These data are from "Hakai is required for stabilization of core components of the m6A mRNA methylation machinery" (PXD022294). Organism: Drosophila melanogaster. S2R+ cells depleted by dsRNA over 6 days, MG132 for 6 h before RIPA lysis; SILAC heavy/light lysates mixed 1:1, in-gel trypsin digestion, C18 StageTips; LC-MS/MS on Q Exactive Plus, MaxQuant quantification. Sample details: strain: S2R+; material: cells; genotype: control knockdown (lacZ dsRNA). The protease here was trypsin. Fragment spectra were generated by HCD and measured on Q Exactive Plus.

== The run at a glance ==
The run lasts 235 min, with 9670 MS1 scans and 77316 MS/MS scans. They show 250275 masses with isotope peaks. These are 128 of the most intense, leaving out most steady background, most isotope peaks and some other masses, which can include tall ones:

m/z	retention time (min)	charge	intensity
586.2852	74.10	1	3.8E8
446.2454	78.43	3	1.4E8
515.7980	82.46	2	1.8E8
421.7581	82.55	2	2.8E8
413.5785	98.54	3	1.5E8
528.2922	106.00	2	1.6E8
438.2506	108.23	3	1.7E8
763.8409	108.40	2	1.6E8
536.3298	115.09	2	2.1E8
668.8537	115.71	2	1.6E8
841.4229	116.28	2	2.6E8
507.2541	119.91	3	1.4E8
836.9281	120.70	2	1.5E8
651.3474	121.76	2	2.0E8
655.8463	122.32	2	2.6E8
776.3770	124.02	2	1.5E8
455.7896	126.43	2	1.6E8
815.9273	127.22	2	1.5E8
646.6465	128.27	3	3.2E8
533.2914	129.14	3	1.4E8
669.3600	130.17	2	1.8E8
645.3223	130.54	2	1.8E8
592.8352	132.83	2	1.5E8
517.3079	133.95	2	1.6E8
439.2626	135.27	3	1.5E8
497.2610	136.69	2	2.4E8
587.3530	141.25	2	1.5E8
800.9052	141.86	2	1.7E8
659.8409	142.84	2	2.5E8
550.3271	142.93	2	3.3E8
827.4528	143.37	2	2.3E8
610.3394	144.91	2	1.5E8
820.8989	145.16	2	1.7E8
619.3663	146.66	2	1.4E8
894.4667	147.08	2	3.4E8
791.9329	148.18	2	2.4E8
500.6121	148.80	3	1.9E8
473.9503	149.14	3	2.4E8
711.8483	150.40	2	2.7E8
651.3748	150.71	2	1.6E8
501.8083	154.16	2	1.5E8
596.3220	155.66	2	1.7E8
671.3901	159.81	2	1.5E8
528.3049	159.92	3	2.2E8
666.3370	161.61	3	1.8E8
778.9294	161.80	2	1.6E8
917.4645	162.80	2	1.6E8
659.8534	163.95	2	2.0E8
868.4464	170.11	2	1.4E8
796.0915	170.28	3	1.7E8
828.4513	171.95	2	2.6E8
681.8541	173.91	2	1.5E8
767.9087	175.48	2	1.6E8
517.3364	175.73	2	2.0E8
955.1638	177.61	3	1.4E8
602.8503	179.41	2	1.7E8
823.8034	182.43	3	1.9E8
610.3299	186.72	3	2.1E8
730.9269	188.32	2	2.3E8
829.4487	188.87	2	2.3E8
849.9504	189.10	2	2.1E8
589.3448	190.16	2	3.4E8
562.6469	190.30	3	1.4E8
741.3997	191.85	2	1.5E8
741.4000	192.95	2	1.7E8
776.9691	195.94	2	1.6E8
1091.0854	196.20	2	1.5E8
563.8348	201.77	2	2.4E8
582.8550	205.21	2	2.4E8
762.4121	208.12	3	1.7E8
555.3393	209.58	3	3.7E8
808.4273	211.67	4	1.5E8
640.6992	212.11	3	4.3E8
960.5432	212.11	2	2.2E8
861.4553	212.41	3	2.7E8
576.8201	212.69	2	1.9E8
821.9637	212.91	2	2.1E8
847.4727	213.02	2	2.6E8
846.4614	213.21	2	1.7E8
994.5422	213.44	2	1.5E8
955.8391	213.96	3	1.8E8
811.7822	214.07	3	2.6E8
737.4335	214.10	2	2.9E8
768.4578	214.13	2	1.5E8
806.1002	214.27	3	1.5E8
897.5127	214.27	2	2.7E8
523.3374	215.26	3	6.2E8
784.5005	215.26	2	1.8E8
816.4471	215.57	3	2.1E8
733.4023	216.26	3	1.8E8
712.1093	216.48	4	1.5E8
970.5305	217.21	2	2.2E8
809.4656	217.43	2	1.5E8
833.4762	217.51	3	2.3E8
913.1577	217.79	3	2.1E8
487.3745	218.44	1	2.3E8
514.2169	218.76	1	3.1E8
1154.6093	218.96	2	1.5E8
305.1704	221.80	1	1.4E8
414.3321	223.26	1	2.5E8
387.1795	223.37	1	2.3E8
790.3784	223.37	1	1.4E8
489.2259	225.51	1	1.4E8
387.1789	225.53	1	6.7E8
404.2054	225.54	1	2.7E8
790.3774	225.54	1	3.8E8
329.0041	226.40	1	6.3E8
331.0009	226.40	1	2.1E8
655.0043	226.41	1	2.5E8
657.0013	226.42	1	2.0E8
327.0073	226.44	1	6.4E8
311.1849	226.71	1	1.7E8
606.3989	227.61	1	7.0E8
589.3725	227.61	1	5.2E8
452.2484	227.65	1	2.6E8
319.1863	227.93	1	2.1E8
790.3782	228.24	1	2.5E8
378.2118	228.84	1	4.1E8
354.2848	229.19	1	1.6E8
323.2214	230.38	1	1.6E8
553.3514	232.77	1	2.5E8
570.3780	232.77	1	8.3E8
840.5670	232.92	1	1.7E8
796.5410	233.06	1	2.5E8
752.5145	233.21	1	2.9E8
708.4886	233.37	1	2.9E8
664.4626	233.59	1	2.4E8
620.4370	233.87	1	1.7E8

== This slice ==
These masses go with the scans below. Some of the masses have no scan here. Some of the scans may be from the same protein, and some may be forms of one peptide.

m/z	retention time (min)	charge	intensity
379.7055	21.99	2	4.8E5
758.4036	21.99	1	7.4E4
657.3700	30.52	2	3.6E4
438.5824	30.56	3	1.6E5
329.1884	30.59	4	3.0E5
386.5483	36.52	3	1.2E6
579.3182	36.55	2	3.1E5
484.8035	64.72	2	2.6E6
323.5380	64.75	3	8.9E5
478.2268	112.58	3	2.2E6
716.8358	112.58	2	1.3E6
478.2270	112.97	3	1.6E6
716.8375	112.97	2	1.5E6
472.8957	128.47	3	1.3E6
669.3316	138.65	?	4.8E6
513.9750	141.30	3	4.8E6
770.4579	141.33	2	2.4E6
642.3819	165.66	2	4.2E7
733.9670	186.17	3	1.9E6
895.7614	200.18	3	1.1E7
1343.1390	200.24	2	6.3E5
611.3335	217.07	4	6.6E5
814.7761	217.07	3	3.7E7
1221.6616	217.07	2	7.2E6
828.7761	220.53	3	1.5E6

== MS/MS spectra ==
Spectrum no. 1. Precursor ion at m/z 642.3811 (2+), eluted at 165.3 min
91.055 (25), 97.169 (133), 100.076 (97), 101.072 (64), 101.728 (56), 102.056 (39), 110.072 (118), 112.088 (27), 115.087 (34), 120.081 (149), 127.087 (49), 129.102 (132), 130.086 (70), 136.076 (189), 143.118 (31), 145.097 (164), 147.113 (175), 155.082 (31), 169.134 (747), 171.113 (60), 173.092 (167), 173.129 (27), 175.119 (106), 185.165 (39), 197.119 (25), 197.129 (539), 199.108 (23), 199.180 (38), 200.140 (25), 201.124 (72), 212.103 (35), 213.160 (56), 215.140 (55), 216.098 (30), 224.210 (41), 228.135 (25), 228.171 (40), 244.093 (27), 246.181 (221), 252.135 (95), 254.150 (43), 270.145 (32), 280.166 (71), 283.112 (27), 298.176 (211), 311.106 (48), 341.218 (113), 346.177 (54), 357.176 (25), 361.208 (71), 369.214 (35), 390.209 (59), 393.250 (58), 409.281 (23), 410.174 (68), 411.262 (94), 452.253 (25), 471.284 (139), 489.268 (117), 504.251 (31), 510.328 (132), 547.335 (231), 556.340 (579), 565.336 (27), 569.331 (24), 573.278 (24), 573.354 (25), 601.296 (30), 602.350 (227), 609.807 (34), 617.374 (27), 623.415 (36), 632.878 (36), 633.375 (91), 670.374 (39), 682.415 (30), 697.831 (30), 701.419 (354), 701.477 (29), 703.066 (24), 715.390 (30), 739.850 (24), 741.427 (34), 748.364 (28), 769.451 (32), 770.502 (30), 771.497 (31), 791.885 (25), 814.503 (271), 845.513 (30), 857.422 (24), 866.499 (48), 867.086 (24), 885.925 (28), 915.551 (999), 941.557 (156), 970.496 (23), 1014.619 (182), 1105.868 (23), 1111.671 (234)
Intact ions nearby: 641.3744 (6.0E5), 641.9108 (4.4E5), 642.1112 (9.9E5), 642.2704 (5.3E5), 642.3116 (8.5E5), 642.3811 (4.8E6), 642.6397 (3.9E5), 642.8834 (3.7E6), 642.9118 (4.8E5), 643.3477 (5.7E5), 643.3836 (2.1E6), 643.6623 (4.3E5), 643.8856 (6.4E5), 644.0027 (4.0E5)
Hits:
#1 ATPVTLVLQDVK | 99%
Protein: 116 kDa U5 small nuclear ribonucleoprotein component (Dmel\CG4849, Q9VAX8)
Peak labels:
y8 915.551
internal PV-CO 169.134
y10(2+) 556.340
internal PV 197.129
y6 701.419
y7 814.503
y10 1111.671
y10-H2O(2+) 547.335
y5 602.350
y2 246.181
internal TPV 298.176
y9 1014.619
y1 147.113
b2 173.092
a2 145.097
y1-H2O 129.102
internal PVTLV 510.328
y4 489.268
a4 341.218
b3-H2O 252.135
internal PVTL 411.262
p-H2O(2+) 633.375
internal VT 201.124
y3 361.208
internal TPV-H2O 280.166
y1-NH3 130.086
imm. Q 101.072
internal TP-CO 171.113
internal LV 213.160
internal TL 215.140
y2-H2O 228.171
internal LV-CO 185.165
internal PVTLVL 623.415
b4 369.214
b3 270.145
b2-H2O 155.082
internal QD-CO 216.098
b7 682.415
internal VT-CO 173.129
internal QD 244.093
b6-H2O 565.336
internal LQD 357.176
b5-H2O 452.253
internal TP 199.108

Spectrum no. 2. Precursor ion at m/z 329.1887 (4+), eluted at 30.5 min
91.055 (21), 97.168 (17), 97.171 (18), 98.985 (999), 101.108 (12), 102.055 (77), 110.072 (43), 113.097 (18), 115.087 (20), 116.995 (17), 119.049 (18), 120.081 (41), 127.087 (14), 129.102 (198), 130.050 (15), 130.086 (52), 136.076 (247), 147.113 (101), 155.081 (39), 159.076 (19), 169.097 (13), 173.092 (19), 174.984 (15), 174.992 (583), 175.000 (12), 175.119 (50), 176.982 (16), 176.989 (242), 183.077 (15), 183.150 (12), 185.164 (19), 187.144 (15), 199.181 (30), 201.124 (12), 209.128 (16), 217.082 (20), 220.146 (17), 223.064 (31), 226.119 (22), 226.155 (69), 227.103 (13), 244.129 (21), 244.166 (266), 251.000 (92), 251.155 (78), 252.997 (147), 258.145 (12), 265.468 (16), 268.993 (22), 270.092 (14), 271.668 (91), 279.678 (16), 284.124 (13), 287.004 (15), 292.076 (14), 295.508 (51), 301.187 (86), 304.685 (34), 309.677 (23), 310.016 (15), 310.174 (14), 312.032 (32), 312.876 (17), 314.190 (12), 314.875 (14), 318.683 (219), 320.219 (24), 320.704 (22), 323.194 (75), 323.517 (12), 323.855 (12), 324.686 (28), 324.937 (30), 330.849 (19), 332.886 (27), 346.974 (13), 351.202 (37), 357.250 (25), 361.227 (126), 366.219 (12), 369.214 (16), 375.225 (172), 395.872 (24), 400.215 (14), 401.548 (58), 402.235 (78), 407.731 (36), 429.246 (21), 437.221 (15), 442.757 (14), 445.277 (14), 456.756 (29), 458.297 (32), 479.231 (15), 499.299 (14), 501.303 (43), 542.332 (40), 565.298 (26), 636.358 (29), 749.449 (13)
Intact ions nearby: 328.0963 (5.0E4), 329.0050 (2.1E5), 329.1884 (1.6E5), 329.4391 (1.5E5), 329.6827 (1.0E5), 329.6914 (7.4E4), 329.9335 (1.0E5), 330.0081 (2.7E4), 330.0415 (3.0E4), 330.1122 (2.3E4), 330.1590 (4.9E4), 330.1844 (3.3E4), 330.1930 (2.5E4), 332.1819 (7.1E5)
Hits:
#1 RKVDHIYTGPK | 99%
Protein: 116 kDa U5 small nuclear ribonucleoprotein component (Dmel\CG4849, Q9VAX8)
Peak labels:
y2 244.166
imm. Y 136.076
b5(2+) 318.683
y1-H2O 129.102
b6(2+) 375.225
y1 147.113
y3 301.187
y4 402.235
y2-H2O 226.155
y1-NH3 130.086
imm. H 110.072
p-H2O(4+) M+1 324.937
b5 636.358
b7(2+) 456.756
p-H2O(4+) 324.686
y5 565.298
b5-H2O(2+) 309.677
b4 499.299
b6 749.449
imm. K 101.108
b6-H2O(2+) 366.219

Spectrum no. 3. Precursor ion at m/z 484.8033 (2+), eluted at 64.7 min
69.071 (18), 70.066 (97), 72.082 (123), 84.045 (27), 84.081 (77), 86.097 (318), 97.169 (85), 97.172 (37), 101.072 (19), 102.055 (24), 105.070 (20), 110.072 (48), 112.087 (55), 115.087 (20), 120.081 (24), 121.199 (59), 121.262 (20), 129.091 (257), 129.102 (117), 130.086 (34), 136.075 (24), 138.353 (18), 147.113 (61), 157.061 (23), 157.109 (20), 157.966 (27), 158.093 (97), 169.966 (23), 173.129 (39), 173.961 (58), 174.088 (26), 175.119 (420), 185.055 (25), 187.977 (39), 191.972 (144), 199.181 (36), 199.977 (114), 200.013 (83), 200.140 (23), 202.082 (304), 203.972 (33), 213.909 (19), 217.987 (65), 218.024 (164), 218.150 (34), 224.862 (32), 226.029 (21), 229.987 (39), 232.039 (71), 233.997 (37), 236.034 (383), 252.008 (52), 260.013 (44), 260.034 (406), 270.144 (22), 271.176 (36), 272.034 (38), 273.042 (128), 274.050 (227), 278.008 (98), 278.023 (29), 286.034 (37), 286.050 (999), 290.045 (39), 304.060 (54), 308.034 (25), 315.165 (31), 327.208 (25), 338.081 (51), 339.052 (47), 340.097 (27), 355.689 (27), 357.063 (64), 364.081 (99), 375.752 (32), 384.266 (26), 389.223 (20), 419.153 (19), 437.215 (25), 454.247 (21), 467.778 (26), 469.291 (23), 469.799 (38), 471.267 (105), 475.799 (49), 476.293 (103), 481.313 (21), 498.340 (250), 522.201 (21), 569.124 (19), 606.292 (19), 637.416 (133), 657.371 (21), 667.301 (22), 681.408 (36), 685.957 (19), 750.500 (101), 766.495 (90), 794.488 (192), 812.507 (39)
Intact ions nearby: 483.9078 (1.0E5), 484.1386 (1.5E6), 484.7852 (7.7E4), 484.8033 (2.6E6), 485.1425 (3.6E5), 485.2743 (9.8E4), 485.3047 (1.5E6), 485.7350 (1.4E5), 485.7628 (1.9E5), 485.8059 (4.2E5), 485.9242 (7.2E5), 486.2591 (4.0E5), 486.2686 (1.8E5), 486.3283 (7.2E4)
Hits:
#1 SNIRPLLR | 95%
Protein: 116 kDa U5 small nuclear ribonucleoprotein component (Dmel\CG4849, Q9VAX8)
Peak labels:
y1 175.119
imm. L/I 86.097
b2 202.082
y4 498.340
b7 794.488
y5-NH3 637.416
b4 471.267
p-NH3(2+) 476.293
y6-NH3 750.500
y1-NH3 158.093
imm. P 70.066
a7 766.495
imm. R-NH3 112.087
p-H2O(2+) 475.799
y2-NH3 271.176
b6 681.408
y6-NH3(2+) 375.752
b3 315.165
y6(2+) 384.266
a2 174.088
b2-NH3 185.055
y4-NH3 481.313
y1-H2O 157.109

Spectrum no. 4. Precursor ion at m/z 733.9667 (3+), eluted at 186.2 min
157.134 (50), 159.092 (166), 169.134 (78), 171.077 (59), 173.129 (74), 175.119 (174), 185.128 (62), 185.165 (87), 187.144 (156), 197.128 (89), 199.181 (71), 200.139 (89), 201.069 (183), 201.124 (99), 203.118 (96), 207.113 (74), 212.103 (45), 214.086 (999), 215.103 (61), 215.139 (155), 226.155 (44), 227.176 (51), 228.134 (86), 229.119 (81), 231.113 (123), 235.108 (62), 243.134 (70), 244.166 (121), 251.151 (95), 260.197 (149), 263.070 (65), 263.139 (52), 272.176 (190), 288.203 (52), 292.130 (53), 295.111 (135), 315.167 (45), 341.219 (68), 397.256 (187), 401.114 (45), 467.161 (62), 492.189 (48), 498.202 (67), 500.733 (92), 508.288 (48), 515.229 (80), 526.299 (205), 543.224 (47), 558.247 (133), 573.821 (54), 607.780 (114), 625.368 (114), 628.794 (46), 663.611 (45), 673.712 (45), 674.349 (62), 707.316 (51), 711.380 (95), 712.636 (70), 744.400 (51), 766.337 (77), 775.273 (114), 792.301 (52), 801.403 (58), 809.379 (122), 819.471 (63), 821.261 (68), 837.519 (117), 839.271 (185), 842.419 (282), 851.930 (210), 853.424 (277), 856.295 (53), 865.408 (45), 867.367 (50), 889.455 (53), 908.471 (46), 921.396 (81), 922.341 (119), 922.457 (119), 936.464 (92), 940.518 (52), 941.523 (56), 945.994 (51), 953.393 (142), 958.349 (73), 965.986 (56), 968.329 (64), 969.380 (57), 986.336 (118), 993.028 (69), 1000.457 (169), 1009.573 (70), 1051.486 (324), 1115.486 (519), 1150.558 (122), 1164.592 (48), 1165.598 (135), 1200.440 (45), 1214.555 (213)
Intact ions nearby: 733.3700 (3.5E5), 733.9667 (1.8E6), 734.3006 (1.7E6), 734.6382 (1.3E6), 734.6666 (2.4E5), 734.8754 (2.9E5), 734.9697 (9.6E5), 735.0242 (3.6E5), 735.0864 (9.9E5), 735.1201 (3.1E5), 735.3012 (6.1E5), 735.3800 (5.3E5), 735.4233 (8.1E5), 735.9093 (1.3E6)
Hits:
#1 FM[Oxidation]GDC[Nethylmaleimide]SGFVDM[Oxidation]C[Nethylmaleimide]VEHIK | 99%
Protein: 116 kDa U5 small nuclear ribonucleoprotein component (Dmel\CG4849, Q9VAX8)
Peak labels:
y8 1115.486
y8-CH4SO 1051.486
y6 853.424
y9 1214.555
y4 526.299
y3 397.256
b7 839.271
y7 1000.457
y2 260.197
y15(2+) 953.393
b2 295.111
y8(2+) 558.247
b2-CH4SO 231.113
y9-CH4SO 1150.558
b8-CH4SO 922.341
b8 986.336
y9(2+) 607.780
b7-CH4SO 775.273
y5 625.368
y7-CH4SO 936.464
y7(2+) 500.733
y15-CH4SO(2+) 921.396
a8 958.349
p-CH4SO(3+) 712.636
b7-H2O 821.261
b8-H2O 968.329
b4 467.161
internal SGF 292.130
y13(2+) 867.367
y4-H2O 508.288
b10 1200.440
internal GDC[Nethylmaleimide] 401.114

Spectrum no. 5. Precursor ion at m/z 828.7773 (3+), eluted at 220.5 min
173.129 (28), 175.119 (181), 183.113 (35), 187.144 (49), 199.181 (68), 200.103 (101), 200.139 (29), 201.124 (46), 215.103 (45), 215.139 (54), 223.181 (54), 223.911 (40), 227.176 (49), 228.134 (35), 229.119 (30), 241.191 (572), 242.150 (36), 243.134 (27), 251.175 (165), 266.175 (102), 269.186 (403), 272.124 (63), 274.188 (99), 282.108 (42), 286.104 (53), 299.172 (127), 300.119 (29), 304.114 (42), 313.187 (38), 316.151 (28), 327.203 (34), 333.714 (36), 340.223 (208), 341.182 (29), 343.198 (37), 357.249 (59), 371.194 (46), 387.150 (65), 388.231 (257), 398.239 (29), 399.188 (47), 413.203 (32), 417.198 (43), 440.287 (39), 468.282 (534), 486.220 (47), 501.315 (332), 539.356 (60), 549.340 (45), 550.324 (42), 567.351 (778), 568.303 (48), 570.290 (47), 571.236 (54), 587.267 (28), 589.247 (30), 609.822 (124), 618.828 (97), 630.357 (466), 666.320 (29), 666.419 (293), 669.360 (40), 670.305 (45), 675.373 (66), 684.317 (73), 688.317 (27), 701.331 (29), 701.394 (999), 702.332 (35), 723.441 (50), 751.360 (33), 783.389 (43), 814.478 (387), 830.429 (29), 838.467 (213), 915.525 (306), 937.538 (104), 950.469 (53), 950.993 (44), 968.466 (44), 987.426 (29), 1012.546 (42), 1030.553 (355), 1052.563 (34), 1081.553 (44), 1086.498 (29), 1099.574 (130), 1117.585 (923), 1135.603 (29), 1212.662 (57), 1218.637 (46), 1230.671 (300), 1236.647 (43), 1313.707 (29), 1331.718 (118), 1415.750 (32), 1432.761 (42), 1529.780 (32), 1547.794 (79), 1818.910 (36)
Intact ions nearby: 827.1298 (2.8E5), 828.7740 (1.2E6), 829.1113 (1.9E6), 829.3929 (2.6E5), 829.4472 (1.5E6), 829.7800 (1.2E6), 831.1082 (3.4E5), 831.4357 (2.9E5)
Hits:
#1 [Acetyl]-LIAQVVGDVDTTLSDTLAELNVR | 80%
Protein: 116 kDa U5 small nuclear ribonucleoprotein component (Dmel\CG4849, Q9VAX8), if the peptide is right
Peak labels:
y6 701.394
y10 1117.585
b5 567.351
a2 241.191
b4 468.282
y5 630.357
b2 269.186
y7 814.478
y9 1030.553
y4 501.315
y8 915.525
y11 1230.671
b6 666.419
y3 388.231
b8 838.467
b3 340.223
y1 175.119
b2-H2O 251.175
y10-H2O 1099.574
internal AQV 299.172
y12 1331.718
b9 937.538
internal AQ 200.103
y2 274.188
y14 1547.794
internal GDVD 387.150
internal VGD 272.124
a5 539.356
y11-H2O 1212.662
internal TL 215.139
internal SDT-H2O 286.104
b7 723.441
internal TL-CO 187.144
internal VVGD 371.194
internal LS 201.124
internal DV 215.103
b5-H2O 549.340
internal VDTT 417.198
b12-H2O 1236.647
y13 1432.761
b5-NH3 550.324
internal SDT 304.114
y9-H2O 1012.546
a4 440.287
internal IAQ 313.187
y17 1818.910
internal QV 228.134
internal LS-H2O 183.113
b10 1052.563
internal QVV 327.203
y13-NH3 1415.750
y14-H2O 1529.780
b11-H2O 1135.603
internal QV-CO 200.139
internal AQVV 398.239
y12-H2O 1313.707
internal LS-CO 173.129
internal VDT 316.151
internal EL 243.134

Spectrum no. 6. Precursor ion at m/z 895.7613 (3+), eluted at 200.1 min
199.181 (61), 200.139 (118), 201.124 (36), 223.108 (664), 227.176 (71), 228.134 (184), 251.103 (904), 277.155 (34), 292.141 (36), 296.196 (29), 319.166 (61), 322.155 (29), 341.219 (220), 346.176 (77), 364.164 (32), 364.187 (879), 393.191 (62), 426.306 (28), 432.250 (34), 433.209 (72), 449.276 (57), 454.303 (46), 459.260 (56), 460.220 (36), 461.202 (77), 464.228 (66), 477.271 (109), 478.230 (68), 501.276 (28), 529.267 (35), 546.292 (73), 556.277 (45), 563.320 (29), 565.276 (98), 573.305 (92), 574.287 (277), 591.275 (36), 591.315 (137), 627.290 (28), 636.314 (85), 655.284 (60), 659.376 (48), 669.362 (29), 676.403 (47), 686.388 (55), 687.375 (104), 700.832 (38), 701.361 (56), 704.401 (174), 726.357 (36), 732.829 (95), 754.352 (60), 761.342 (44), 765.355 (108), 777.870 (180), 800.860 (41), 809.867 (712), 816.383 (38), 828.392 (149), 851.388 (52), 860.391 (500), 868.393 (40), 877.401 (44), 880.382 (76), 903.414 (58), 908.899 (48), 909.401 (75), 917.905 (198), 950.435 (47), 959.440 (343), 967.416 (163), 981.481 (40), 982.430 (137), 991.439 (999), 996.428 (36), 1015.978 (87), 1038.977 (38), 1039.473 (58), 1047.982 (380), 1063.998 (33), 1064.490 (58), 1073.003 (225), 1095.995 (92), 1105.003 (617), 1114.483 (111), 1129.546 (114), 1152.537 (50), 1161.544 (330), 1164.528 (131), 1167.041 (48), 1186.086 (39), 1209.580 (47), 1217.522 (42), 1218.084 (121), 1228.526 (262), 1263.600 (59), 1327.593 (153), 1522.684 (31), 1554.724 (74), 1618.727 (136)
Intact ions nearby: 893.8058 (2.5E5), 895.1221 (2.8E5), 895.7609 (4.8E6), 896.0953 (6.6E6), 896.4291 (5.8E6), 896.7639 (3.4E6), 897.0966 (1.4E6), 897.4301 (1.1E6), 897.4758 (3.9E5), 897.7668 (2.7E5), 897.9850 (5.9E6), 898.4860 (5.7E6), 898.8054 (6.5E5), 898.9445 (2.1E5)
Hits:
#1 SYLLNIFDTPGHVNFSDEATAAM[Oxidation]R | 99%
Protein: 116 kDa U5 small nuclear ribonucleoprotein component (Dmel\CG4849, Q9VAX8)
Peak labels:
y18(2+) 991.439
b2 251.103
b3 364.187
y15(2+) 809.867
a2 223.108
y20(2+) 1105.003
y16(2+) 860.391
y19(2+) 1047.982
y18-CH4SO(2+) 959.440
y21(2+) 1161.544
b5-NH3 574.287
y11 1228.526
y20-CH4SO(2+) 1073.003
internal LLN 341.219
y17(2+) 917.905
internal LN 228.134
y15-CH4SO(2+) 777.870
b6 704.401
y9 967.416
y12 1327.593
y16-CH4SO(2+) 828.392
y18-H2O(2+) 982.430
b5 591.315
y15 1618.727
y11-CH4SO 1164.528
y22(2+) 1218.084
internal LN-CO 200.139
y21-CH4SO(2+) 1129.546
y10 1114.483
b4 477.271
y7 765.355
b6-NH3 687.375
y5 565.276
y13(2+) 732.829
b5-H2O 573.305
y20-H2O(2+) 1095.995
y19-CH4SO(2+) 1015.978
y6 636.314
b3-H2O 346.176
internal FDTP 461.202
y8 880.382
y17-H2O(2+) M+1 909.401
y15-CH4SO 1554.724
internal LL 227.176
y4 464.228
y3 393.191
internal LL-CO 199.181
y12-CH4SO 1263.600
y9-CH4SO 903.414
y19-NH3(2+) 1039.473
a4 449.276
b4-H2O 459.260
y7-CH4SO 701.361
b6-H2O 686.388
y16-H2O(2+) 851.388
y21-H2O(2+) 1152.537
y17-H2O(2+) 908.899
y22-NH3(2+) 1209.580
a6 676.403
internal LLNI 454.303
y14(2+) 761.342
y15-H2O(2+) 800.860
y22-CH4SO(2+) 1186.086
y13-CH4SO(2+) 700.832
y8-CH4SO 816.383
y19-H2O(2+) 1038.977
internal PGH 292.141
internal YL 277.155
y2 322.155
a5 563.320
y5-CH4SO 501.276

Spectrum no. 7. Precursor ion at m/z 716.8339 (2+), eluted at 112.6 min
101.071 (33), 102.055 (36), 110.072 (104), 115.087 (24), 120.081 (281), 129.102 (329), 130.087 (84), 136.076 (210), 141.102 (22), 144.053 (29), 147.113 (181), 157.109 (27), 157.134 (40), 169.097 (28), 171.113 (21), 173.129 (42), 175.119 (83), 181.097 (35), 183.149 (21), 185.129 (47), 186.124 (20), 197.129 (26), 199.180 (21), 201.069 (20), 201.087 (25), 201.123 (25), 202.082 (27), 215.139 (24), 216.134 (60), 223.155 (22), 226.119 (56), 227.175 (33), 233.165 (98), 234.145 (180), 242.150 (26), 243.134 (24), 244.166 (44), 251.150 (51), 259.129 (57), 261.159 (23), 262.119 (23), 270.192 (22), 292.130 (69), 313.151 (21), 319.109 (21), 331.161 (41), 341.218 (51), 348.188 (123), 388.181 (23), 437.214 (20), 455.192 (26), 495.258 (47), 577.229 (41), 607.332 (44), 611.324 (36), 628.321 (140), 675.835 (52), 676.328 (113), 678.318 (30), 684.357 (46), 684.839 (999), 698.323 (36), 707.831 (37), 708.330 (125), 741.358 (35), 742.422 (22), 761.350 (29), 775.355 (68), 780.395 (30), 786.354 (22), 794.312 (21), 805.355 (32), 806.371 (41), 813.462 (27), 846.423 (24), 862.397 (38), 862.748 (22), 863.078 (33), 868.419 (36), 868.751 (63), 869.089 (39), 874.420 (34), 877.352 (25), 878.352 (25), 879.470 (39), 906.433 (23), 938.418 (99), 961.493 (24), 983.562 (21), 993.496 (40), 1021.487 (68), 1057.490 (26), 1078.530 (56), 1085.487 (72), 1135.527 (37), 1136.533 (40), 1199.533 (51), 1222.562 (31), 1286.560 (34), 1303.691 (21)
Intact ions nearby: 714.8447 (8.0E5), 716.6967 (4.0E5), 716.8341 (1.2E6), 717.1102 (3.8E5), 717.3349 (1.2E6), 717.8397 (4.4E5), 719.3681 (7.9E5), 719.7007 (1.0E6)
Hits:
#1 RLWGDM[Oxidation]YFNSK | 99%
Protein: 116 kDa U5 small nuclear ribonucleoprotein component (Dmel\CG4849, Q9VAX8)
Peak labels:
p-CH4SO(2+) 684.839
y1-H2O 129.102
imm. F 120.081
imm. Y 136.076
y1 147.113
y2 234.145
b5 628.321
p-NH3(2+) 708.330
y3 348.188
b7 938.418
y1-NH3 130.087
b8 1085.487
b6 775.355
b8-CH4SO 1021.487
y2-H2O 216.134
b9 1199.533
y4 495.258
y3-NH3 331.161
b9-CH4SO M+1 1136.533
p-H2O(2+) 707.831
b9-CH4SO 1135.527
y6-CH4SO 741.358
b10 1286.560
b7-CH4SO 874.420
y6 805.355
b10-CH4SO 1222.562
a8 1057.490
b6(2+) 388.181
b2 270.192

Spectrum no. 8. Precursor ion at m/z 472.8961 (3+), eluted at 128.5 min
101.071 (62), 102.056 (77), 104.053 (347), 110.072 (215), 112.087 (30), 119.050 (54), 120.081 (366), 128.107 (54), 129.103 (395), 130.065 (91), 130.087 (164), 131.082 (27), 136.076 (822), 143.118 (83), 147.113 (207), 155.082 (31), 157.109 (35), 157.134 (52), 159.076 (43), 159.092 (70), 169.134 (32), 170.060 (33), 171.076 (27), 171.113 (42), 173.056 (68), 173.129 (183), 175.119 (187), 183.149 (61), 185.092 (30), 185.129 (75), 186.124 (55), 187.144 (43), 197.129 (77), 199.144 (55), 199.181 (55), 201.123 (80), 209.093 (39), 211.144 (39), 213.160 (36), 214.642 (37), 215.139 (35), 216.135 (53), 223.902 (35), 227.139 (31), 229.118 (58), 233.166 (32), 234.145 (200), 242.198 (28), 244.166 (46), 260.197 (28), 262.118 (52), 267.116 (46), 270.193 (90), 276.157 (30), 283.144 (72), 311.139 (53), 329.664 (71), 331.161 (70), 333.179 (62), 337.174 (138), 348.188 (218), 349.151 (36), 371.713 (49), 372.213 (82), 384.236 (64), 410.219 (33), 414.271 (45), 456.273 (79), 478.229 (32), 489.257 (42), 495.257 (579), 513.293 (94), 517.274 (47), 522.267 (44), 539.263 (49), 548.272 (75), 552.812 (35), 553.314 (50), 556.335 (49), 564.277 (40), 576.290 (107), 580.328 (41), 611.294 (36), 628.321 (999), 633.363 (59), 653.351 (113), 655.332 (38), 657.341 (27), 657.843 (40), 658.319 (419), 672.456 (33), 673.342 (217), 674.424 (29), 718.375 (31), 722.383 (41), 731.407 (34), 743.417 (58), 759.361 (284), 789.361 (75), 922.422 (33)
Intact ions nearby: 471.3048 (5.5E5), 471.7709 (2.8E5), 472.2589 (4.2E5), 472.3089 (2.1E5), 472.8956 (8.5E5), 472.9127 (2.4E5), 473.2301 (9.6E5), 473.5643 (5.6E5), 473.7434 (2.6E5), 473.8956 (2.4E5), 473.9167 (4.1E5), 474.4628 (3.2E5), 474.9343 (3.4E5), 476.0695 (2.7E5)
Relative to scan 7, this peptide measures about 15.99 Da lighter. The peaks in common include that scan's b2, b5, y1, y2, y3 and y4. Moved by the same mass: that scan's b6 to 759.361, b7 to 922.422, y6 to 789.361.
Hits:
#1 RLWGDMYFNSK | 99%
Protein: 116 kDa U5 small nuclear ribonucleoprotein component (Dmel\CG4849, Q9VAX8)
Peak labels:
b5 628.321
imm. Y 136.076
y4 495.257
y5 658.319
y1-H2O 129.103
imm. F 120.081
imm. M 104.053
b6 759.361
y3 348.188
y1 147.113
y2 234.145
y1-NH3 130.087
b4 513.293
b2 270.193
b3 456.273
y6 789.361
internal YF-CO 283.144
y5(2+) 329.664
y3-NH3 331.161
imm. W 159.092
internal GD 173.056
internal YF 311.139
y2-H2O 216.135
internal FN 262.118
b5-NH3 611.294
internal FNS 349.151
b7 922.422
y4-NH3 478.229
imm. R-NH3 112.087
a2 242.198

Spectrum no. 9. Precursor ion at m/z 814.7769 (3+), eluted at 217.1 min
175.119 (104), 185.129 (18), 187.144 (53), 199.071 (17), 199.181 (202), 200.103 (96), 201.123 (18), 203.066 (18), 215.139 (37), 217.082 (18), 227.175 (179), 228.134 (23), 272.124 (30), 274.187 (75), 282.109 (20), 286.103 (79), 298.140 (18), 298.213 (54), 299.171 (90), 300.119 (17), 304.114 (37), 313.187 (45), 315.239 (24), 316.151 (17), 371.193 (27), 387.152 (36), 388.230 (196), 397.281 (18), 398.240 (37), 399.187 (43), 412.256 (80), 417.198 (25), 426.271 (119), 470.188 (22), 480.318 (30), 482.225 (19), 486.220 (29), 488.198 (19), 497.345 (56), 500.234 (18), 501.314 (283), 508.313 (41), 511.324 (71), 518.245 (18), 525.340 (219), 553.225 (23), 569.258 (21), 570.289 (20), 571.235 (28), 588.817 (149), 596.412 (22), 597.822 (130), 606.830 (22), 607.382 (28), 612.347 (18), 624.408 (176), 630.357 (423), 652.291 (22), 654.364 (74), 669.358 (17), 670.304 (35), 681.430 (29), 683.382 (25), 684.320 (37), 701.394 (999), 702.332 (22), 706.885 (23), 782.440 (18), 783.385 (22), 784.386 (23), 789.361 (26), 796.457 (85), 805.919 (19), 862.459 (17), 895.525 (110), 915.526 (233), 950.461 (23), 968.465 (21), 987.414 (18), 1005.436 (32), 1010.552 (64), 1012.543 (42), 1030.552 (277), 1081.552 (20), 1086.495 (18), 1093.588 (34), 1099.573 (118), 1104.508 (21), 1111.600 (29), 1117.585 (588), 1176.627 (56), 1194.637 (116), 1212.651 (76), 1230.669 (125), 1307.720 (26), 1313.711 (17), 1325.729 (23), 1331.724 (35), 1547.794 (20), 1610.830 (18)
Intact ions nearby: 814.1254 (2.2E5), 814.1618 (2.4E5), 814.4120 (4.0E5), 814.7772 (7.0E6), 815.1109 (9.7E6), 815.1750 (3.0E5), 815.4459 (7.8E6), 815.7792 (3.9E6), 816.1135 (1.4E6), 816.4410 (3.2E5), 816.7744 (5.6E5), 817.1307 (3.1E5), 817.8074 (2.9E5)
Hits:
#1 LIAQVVGDVDTTLSDTLAELNVR | 99%
Protein: 116 kDa U5 small nuclear ribonucleoprotein component (Dmel\CG4849, Q9VAX8)
Peak labels:
y6 701.394
y10 1117.585
y5 630.357
y4 501.314
y9 1030.552
y8 915.526
b5 525.340
a2 199.181
y3 388.230
b2 227.175
b6 624.408
y11 1230.669
b4 426.271
y10-H2O 1099.573
b12-H2O 1194.637
b9 895.525
y1 175.119
internal AQ 200.103
internal AQV 299.171
b8 796.457
internal IAQV 412.256
internal SDT-H2O 286.103
b12 1212.651
y2 274.187
b10 1010.552
a5 497.345
b3 298.213
internal TL-CO 187.144
internal IAQ 313.187
y9-H2O 1012.543
b5-NH3 508.313
internal SDT 304.114
internal TL 215.139
internal AQVV 398.240
internal GDVD 387.152
y12 1331.724
b11-H2O 1093.588
internal VGD 272.124
b11 1111.600
b7 681.430
b6-NH3 607.382
internal VVGD 371.193
b13-H2O 1307.720
internal VDTT 417.198
y6-H2O 683.382
b13 1325.729
internal QV 228.134
y11-H2O(2+) 606.830
a6 596.412
y14 1547.794
internal LS 201.123
internal SD 203.066
y5-H2O 612.347
internal DT 217.082
internal IA 185.129
internal VDT-H2O 298.140
b16-H2O 1610.830
y12-H2O 1313.711
internal DT-H2O 199.071
internal VDT 316.151

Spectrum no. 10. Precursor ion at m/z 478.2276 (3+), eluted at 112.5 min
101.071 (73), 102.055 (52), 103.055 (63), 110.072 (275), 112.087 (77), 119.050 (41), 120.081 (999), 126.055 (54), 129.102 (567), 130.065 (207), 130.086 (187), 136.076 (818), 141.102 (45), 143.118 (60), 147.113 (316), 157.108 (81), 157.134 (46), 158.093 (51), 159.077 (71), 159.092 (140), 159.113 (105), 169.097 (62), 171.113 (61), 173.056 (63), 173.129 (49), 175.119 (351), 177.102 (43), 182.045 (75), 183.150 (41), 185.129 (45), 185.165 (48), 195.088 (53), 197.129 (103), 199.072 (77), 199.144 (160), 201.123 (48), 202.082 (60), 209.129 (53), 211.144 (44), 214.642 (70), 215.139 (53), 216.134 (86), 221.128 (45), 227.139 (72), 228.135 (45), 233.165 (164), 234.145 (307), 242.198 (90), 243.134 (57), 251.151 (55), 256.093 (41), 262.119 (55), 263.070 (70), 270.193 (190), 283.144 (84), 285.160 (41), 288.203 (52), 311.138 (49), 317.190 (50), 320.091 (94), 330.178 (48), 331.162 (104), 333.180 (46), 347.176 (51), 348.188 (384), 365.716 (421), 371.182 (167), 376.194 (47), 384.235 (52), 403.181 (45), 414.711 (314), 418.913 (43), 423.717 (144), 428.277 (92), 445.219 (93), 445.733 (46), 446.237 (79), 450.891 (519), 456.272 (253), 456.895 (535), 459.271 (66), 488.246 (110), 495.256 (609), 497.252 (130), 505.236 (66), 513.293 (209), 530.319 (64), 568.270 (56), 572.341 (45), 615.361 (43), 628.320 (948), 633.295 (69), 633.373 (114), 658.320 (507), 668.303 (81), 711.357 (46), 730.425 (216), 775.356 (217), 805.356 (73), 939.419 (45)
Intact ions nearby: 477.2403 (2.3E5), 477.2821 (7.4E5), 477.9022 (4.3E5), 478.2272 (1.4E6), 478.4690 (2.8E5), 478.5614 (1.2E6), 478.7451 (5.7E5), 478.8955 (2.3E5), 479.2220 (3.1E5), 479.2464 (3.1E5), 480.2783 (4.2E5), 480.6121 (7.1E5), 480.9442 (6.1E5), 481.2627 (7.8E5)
The same neutral mass as scan 7, in a different charge state and at about the same time. Recurring here: scan 7's b2, b5, b6, y1, y2, y3, y4 and y6.
Hits:
#1 RLWGDM[Oxidation]YFNSK | 99%
Protein: 116 kDa U5 small nuclear ribonucleoprotein component (Dmel\CG4849, Q9VAX8)
Peak labels:
imm. F 120.081
b5 628.320
imm. Y 136.076
y4 495.256
y1-H2O 129.102
p-CH4SO(3+) 456.895
y5 658.320
y3 348.188
y1 147.113
y2 234.145
b3 456.272
b6 775.356
b4 513.293
b2 270.193
y1-NH3 130.086
y6-CH4SO(2+) 371.182
imm. W 159.092
y3-NH3 331.162
internal GDM[Oxidation] 320.091
a3 428.277
a2 242.198
y2-H2O 216.134
internal YF-CO 283.144
imm. R-NH3 112.087
y6 805.356
internal DM[Oxidation] 263.070
internal GD 173.056
internal NS 202.082
internal FN 262.119
internal YF 311.138
y3-H2O 330.178
b6-CH4SO 711.357
y6(2+) 403.181

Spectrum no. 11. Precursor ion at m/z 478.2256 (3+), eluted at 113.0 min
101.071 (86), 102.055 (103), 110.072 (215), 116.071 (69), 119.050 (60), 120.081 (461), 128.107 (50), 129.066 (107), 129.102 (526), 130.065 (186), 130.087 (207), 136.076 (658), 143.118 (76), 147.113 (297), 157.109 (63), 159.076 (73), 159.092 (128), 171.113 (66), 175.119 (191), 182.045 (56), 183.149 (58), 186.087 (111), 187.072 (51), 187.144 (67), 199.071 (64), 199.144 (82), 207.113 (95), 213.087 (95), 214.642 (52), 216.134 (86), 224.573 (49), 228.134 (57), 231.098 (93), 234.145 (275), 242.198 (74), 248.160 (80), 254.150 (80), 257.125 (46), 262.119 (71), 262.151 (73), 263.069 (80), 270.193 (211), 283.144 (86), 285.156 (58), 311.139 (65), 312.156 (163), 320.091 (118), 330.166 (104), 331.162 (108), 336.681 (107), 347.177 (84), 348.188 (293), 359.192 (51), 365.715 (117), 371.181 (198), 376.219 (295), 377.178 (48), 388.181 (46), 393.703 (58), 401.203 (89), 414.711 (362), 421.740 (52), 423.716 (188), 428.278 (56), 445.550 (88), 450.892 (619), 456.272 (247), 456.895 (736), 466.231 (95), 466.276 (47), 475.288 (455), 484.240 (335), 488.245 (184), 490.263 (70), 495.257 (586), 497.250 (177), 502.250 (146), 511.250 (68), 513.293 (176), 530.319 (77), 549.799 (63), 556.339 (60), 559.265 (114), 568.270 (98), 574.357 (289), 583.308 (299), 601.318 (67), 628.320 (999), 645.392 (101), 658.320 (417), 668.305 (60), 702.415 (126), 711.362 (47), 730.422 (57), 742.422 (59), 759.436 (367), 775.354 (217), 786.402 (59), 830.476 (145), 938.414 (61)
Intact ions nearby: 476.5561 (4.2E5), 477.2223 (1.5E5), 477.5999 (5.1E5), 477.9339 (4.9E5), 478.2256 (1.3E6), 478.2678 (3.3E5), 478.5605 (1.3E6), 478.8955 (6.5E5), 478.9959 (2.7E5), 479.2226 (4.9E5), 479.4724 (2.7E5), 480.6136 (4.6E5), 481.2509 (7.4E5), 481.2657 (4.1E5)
The same neutral mass as scan 7, in a different charge state and at about the same time. Shared peaks include scan 7's b5, b6, b6(2+), b7, y1, y2, y3 and y4.
Hits:
#1 RLWGDM[Oxidation]YFNSK | 99%
Protein: 116 kDa U5 small nuclear ribonucleoprotein component (Dmel\CG4849, Q9VAX8)
Peak labels:
b5 628.320
p-CH4SO(3+) 456.895
imm. Y 136.076
y4 495.257
y1-H2O 129.102
imm. F 120.081
y5 658.320
y1 147.113
y3 348.188
y2 234.145
b3 456.272
b6 775.354
b2 270.193
y1-NH3 130.087
b4 513.293
imm. W 159.092
internal GDM[Oxidation] 320.091
y3-NH3 331.162
y2-H2O 216.134
a2 242.198
b7 938.414
a3 428.278
b6-CH4SO 711.362
b6(2+) 388.181

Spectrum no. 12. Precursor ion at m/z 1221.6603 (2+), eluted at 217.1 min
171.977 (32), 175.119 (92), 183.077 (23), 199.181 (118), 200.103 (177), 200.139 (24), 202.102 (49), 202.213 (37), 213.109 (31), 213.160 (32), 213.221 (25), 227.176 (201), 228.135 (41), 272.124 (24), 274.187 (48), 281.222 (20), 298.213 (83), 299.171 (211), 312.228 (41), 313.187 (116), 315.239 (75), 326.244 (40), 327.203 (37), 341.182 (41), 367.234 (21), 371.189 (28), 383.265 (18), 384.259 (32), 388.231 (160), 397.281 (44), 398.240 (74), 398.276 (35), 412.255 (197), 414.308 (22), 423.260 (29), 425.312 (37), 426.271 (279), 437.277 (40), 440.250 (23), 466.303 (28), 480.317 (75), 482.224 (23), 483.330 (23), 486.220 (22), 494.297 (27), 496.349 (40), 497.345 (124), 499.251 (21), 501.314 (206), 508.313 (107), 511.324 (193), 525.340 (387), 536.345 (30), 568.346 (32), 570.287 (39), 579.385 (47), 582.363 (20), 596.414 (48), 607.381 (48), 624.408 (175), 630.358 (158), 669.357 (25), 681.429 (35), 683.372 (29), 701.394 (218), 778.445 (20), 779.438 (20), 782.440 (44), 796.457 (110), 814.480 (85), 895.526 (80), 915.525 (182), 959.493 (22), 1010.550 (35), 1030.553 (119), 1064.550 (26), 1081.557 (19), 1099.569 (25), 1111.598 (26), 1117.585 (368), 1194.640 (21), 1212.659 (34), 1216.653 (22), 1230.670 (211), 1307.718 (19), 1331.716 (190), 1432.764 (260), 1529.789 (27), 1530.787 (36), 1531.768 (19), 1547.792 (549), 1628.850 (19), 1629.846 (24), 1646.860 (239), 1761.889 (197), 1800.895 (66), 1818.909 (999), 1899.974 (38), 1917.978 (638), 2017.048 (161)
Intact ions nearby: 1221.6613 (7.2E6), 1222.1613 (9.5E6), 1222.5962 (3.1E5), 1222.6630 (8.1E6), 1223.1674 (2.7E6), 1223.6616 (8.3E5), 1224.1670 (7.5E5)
Same neutral mass as scan 9, at another charge and at about the same time. Shared peaks include that scan's y5, y6, y8, y9, y10, y11, y12 and y14.
Hits:
#1 LIAQVVGDVDTTLSDTLAELNVR | 99%
Protein: 116 kDa U5 small nuclear ribonucleoprotein component (Dmel\CG4849, Q9VAX8)
Peak labels:
y17 1818.909
y18 1917.978
y14 1547.792
b5 525.340
y10 1117.585
b4 426.271
y13 1432.764
y15 1646.860
y6 701.394
y11 1230.670
internal AQV 299.171
y4 501.314
b2 227.176
y16 1761.889
internal IAQV 412.255
y12 1331.716
y8 915.525
internal AQ 200.103
b6 624.408
y19 2017.048
y3 388.231
y5 630.358
a5 497.345
y9 1030.553
a2 199.181
internal IAQ 313.187
b8 796.457
b5-NH3 508.313
y1 175.119
y7 814.480
b3 298.213
b9 895.526
internal AQVV 398.240
y17-H2O 1800.895
a6 596.414
y2 274.187
b6-NH3 607.381
internal QV 228.135
y18-H2O 1899.974
internal QVV 327.203
y14-H2O M+1 1530.787
b7 681.429
b10 1010.550
a4 398.276
y14-H2O 1529.789
b11 1111.598
y20-NH3(2+) 1064.550
y10-H2O 1099.569
internal QV-CO 200.139
internal VGD 272.124
y15-NH3 1629.846
y18(2+) 959.493
b12-H2O 1194.640
b8-H2O 778.445
b8-NH3 779.438
b13-H2O 1307.718
b16 1628.850

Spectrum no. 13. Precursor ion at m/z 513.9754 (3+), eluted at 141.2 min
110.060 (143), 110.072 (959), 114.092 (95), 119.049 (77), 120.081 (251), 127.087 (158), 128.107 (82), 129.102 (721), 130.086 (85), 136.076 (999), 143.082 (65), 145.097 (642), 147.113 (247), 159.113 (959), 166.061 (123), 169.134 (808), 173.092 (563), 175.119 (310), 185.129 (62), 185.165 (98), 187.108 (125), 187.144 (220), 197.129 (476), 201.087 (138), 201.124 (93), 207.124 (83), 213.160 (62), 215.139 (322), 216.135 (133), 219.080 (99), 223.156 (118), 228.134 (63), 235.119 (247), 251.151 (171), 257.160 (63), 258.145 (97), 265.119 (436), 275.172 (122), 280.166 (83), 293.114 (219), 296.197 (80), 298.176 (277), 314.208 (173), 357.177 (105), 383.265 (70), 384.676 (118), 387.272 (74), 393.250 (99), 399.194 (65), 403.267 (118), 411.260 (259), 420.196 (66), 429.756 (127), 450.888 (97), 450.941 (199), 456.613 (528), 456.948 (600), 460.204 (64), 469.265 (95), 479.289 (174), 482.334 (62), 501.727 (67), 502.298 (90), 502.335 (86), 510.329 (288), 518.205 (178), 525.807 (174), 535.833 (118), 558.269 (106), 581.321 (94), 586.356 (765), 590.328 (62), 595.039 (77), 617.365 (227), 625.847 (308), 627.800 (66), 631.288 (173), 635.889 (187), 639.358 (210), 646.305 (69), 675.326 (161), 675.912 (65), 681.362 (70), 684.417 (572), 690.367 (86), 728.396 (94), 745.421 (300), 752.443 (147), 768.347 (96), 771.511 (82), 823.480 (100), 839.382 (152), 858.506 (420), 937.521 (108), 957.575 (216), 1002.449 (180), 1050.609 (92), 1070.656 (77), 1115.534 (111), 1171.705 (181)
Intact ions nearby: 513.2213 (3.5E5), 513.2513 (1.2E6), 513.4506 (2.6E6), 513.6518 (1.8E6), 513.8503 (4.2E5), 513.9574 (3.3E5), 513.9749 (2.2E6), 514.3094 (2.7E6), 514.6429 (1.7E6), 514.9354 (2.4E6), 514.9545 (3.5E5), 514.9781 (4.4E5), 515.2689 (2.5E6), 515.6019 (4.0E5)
Against scan 1, the neutral mass is about 256.16 Da heavier. The peaks in common include scan 1's b2 and y1. Moved by the same mass: that scan's y2 to 502.335 (y4 here), y3 to 617.365 (y5 here), y4 to 745.421 (y6 here), y5 to 858.506 (y7 here), y6 to 957.575 (y8 here).
Hits:
#1 ATPVTLVLQDVKQK | 99%
Protein: 116 kDa U5 small nuclear ribonucleoprotein component (Dmel\CG4849, Q9VAX8)
Peak labels:
y10(2+) 586.356
y1-H2O 129.102
a2 145.097
y12(3+) M+1 456.948
y12(2+) 684.417
b2 173.092
y12(3+) 456.613
y7 858.506
y6 745.421
internal PVTLV 510.329
internal TPV 298.176
internal PVTL 411.260
y1 147.113
y5 617.365
y8 957.575
y11(2+) 635.889
y10 1171.705
y8(2+) 479.289
internal VTL 314.208
y7(2+) 429.756
y2 275.172
y3 403.267
y9(2+) 535.833
internal LQD 357.177
y2-NH3 258.145
y6-NH3 728.396
y4 502.335
y1-NH3 130.086
internal TPV-H2O 280.166
internal VTL-H2O 296.197
y9 1070.656
y2-H2O 257.160
Probable co-eluting peptide: YEAELNALHDIVR (3+, m/z 514.94): y1 175.119, b2 293.114, y3 387.272, y4 502.298, y5 639.358, y6 752.443, y7 823.480, y8 937.521, y9 1050.609

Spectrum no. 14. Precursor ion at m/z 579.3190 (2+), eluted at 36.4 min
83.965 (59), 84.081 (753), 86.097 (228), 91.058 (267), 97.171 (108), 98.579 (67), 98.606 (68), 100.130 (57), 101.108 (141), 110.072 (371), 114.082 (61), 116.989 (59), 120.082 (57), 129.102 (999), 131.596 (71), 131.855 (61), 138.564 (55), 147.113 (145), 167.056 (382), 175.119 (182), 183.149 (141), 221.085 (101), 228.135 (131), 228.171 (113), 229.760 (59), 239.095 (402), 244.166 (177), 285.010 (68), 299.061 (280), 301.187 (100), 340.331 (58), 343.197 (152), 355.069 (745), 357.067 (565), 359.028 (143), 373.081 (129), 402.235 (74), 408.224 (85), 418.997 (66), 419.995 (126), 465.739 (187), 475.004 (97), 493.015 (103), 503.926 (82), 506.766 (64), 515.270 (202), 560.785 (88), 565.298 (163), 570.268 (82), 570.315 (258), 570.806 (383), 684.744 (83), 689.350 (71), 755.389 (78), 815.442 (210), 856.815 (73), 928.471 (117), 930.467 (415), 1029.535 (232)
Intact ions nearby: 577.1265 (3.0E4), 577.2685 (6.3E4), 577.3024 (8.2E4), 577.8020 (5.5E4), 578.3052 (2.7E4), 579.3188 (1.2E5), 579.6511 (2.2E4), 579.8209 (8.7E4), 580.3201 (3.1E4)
Compared with scan 2, this peptide measures about 156.10 Da lighter. The peaks in common include scan 2's y1, y2, y3, y4 and y5. Moved by the same mass: scan 2's b4 to 343.197 (b3 here).
Hits:
#1 KVDHIYTGPK | 99%
Protein: 116 kDa U5 small nuclear ribonucleoprotein component (Dmel\CG4849, Q9VAX8)
Peak labels:
y1-H2O 129.102
imm. K-NH3 84.081
y8 930.467
p-NH3(2+) 570.806
imm. H 110.072
p-H2O(2+) 570.315
y9 1029.535
imm. L/I 86.097
y7 815.442
y9(2+) 515.270
y8(2+) 465.739
y2 244.166
y5 565.298
b3 343.197
y1 147.113
a1 101.108
b2 228.171
y3 301.187
y7(2+) 408.224
y4 402.235

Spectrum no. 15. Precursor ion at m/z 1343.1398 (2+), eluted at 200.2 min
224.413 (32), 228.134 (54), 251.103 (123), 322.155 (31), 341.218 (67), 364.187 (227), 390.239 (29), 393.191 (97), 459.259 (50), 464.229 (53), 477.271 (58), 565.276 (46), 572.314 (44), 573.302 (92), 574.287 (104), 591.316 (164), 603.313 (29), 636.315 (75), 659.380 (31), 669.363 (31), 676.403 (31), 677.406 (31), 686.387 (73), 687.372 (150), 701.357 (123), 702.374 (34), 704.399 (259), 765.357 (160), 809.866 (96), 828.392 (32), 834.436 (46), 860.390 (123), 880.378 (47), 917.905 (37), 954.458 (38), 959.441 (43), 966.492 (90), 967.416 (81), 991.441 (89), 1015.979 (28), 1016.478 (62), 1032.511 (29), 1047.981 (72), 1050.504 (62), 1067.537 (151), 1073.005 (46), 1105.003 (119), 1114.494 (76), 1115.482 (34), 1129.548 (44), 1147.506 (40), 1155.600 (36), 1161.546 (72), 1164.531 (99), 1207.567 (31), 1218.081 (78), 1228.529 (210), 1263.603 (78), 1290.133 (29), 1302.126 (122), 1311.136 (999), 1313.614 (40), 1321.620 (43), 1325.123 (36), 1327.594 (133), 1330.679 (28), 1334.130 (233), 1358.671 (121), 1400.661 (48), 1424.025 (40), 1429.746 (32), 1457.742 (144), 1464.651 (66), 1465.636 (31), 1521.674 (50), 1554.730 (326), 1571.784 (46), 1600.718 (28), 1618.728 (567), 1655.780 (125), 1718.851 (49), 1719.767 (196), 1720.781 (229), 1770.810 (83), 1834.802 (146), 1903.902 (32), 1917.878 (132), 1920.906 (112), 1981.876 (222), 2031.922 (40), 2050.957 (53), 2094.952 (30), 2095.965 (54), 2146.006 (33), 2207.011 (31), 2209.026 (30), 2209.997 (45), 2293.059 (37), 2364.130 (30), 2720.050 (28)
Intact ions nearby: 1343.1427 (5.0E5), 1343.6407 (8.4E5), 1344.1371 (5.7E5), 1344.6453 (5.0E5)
Same neutral mass as scan 6, in a different charge state and at about the same time. The peaks in common include that scan's y15(2+), y16(2+), y17(2+), y18(2+), y19(2+), y20(2+), y21(2+) and y22(2+).
Hits:
#1 SYLLNIFDTPGHVNFSDEATAAM[Oxidation]R | 99%
Protein: 116 kDa U5 small nuclear ribonucleoprotein component (Dmel\CG4849, Q9VAX8)
Peak labels:
p-CH4SO(2+) 1311.136
y15 1618.728
y15-CH4SO 1554.730
b6 704.399
p-H2O(2+) 1334.130
y16 M+1 1720.781
b3 364.187
y18 1981.876
y11 1228.529
y16 1719.767
b5 591.316
y7 765.357
b9 1067.537
b6-NH3 687.372
y17 1834.802
b13 1457.742
y12 1327.594
y18-CH4SO 1917.878
y16-CH4SO 1655.780
b2 251.103
y7-CH4SO 701.357
y16(2+) 860.390
b12 1358.671
y20(2+) 1105.003
b17 1920.906
b5-NH3 574.287
y11-CH4SO 1164.531
y3 393.191
y15(2+) 809.866
b5-H2O 573.302
b8 966.492
y18(2+) 991.441
y17-CH4SO 1770.810
y9 967.416
y22(2+) 1218.081
y12-CH4SO 1263.603
y10 1114.494
y6 636.315
b6-H2O 686.387
y21(2+) 1161.546
y19(2+) 1047.981
internal LLN 341.218
y13 1464.651
b9-NH3 1050.504
b18-H2O(2+) 1016.478
b4 477.271
internal LN 228.134
y19 M+1 2095.965
y4 464.229
b4-H2O 459.259
y14 1521.674
b15 1718.851
y13-CH4SO 1400.661
y8 880.378
b14 1571.784
y5 565.276
y20-CH4SO(2+) 1073.005
b7-NH3 834.436
y6-CH4SO 572.314
y21-CH4SO(2+) 1129.548
y18-CH4SO(2+) 959.441
b21 2293.059
y17(2+) 917.905
b17-NH3 1903.902
y16-CH4SO(2+) 828.392
a13 1429.746
a6 676.403
y2 322.155
y19 2094.952
b22 2364.130
internal YLL 390.239
y15-H2O 1600.718
y19-CH4SO(2+) 1015.979
a12 1330.679

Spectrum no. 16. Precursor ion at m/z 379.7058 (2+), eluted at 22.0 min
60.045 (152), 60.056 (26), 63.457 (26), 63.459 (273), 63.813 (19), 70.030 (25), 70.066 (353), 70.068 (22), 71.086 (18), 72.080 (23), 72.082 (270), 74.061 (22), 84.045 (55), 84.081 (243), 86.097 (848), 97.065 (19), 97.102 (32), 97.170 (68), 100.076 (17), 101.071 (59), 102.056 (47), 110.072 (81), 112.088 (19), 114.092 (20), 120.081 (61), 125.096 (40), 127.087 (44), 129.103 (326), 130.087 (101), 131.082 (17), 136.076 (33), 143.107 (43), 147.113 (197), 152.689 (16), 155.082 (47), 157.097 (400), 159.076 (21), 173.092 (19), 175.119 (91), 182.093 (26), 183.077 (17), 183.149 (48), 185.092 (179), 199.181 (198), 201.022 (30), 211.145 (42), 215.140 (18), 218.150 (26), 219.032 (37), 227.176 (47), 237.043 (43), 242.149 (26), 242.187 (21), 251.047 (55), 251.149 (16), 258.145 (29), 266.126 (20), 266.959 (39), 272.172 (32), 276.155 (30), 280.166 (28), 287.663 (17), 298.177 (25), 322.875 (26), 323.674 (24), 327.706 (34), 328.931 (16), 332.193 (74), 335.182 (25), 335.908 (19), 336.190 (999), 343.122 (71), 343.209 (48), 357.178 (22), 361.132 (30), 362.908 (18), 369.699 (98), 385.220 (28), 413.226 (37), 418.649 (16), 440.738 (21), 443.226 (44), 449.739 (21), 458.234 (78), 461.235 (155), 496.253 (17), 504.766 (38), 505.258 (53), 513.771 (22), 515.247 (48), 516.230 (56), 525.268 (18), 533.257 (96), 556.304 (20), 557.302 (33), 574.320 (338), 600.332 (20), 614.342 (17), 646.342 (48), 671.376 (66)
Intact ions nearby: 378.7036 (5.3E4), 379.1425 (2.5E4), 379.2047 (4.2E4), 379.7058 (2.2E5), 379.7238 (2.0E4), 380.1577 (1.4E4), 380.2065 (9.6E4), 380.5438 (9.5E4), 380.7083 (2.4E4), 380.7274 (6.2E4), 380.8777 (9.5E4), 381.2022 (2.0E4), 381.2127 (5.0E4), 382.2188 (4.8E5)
Hits:
#1 SPLENAK | 99%
Protein: 116 kDa U5 small nuclear ribonucleoprotein component (Dmel\CG4849, Q9VAX8)
Peak labels:
y6(2+) 336.190
imm. L/I 86.097
a2 157.097
imm. P 70.066
y5 574.320
y1-H2O 129.103
imm. K-NH3 84.081
y1 147.113
b2 185.092
y4 461.235
a1 60.045
y1-NH3 130.087
y3 332.193
y6 671.376
imm. E-H2O 84.045
internal PL-CO 183.149
imm. E 102.056
y4-H2O 443.226
internal PL 211.145
b3-H2O 280.166
y2 218.150
b3 298.177
internal LEN 357.178
y5-H2O 556.304
internal PLENA 525.268
y5(2+) 287.663

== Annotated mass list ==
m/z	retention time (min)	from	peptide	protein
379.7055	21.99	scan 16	SPLENAK	116 kDa U5 small nuclear ribonucleoprotein component (Q9VAX8)
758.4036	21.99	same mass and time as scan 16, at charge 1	SPLENAK	116 kDa U5 small nuclear ribonucleoprotein component (Q9VAX8)
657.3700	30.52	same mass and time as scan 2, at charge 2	RKVDHIYTGPK	116 kDa U5 small nuclear ribonucleoprotein component (Q9VAX8)
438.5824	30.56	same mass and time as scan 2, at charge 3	RKVDHIYTGPK	116 kDa U5 small nuclear ribonucleoprotein component (Q9VAX8)
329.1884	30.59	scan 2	RKVDHIYTGPK	116 kDa U5 small nuclear ribonucleoprotein component (Q9VAX8)
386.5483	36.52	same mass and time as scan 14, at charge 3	KVDHIYTGPK	116 kDa U5 small nuclear ribonucleoprotein component (Q9VAX8)
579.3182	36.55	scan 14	KVDHIYTGPK	116 kDa U5 small nuclear ribonucleoprotein component (Q9VAX8)
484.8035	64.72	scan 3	SNIRPLLR	116 kDa U5 small nuclear ribonucleoprotein component (Q9VAX8)
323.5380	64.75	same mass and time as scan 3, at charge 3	SNIRPLLR	116 kDa U5 small nuclear ribonucleoprotein component (Q9VAX8)
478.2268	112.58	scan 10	RLWGDM[Oxidation]YFNSK	116 kDa U5 small nuclear ribonucleoprotein component (Q9VAX8)
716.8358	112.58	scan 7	RLWGDM[Oxidation]YFNSK	116 kDa U5 small nuclear ribonucleoprotein component (Q9VAX8)
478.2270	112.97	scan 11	RLWGDM[Oxidation]YFNSK	116 kDa U5 small nuclear ribonucleoprotein component (Q9VAX8)
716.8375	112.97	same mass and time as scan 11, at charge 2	RLWGDM[Oxidation]YFNSK	116 kDa U5 small nuclear ribonucleoprotein component (Q9VAX8)
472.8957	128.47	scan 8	RLWGDMYFNSK	116 kDa U5 small nuclear ribonucleoprotein component (Q9VAX8)
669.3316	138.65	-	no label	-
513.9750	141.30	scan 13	ATPVTLVLQDVKQK	116 kDa U5 small nuclear ribonucleoprotein component (Q9VAX8)
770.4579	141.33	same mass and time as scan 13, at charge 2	ATPVTLVLQDVKQK	116 kDa U5 small nuclear ribonucleoprotein component (Q9VAX8)
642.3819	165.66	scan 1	ATPVTLVLQDVK	116 kDa U5 small nuclear ribonucleoprotein component (Q9VAX8)
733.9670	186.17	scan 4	FM[Oxidation]GDC[Nethylmaleimide]SGFVDM[Oxidation]C[Nethylmaleimide]VEHIK	116 kDa U5 small nuclear ribonucleoprotein component (Q9VAX8)
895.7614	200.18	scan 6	SYLLNIFDTPGHVNFSDEATAAM[Oxidation]R	116 kDa U5 small nuclear ribonucleoprotein component (Q9VAX8)
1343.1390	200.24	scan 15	SYLLNIFDTPGHVNFSDEATAAM[Oxidation]R	116 kDa U5 small nuclear ribonucleoprotein component (Q9VAX8)
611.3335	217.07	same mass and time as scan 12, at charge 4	LIAQVVGDVDTTLSDTLAELNVR	116 kDa U5 small nuclear ribonucleoprotein component (Q9VAX8)
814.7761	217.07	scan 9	LIAQVVGDVDTTLSDTLAELNVR	116 kDa U5 small nuclear ribonucleoprotein component (Q9VAX8)
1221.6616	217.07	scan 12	LIAQVVGDVDTTLSDTLAELNVR	116 kDa U5 small nuclear ribonucleoprotein component (Q9VAX8)
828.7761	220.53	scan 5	[Acetyl]-LIAQVVGDVDTTLSDTLAELNVR (uncertain)	116 kDa U5 small nuclear ribonucleoprotein component (Q9VAX8), if the peptide is right

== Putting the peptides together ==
- Scans 1, 2, 3, 4, 6, 7, 8, 9, 10, 11, 12, 13, 14, 15 and 16: 10 peptides of 116 kDa U5 small nuclear ribonucleoprotein component (Dmel\CG4849, Q9VAX8). These scans cover residues 185-222, 345-355, 383-405, 413-420 and 426-460 of its 975 residues. Scan 5 may belong here too.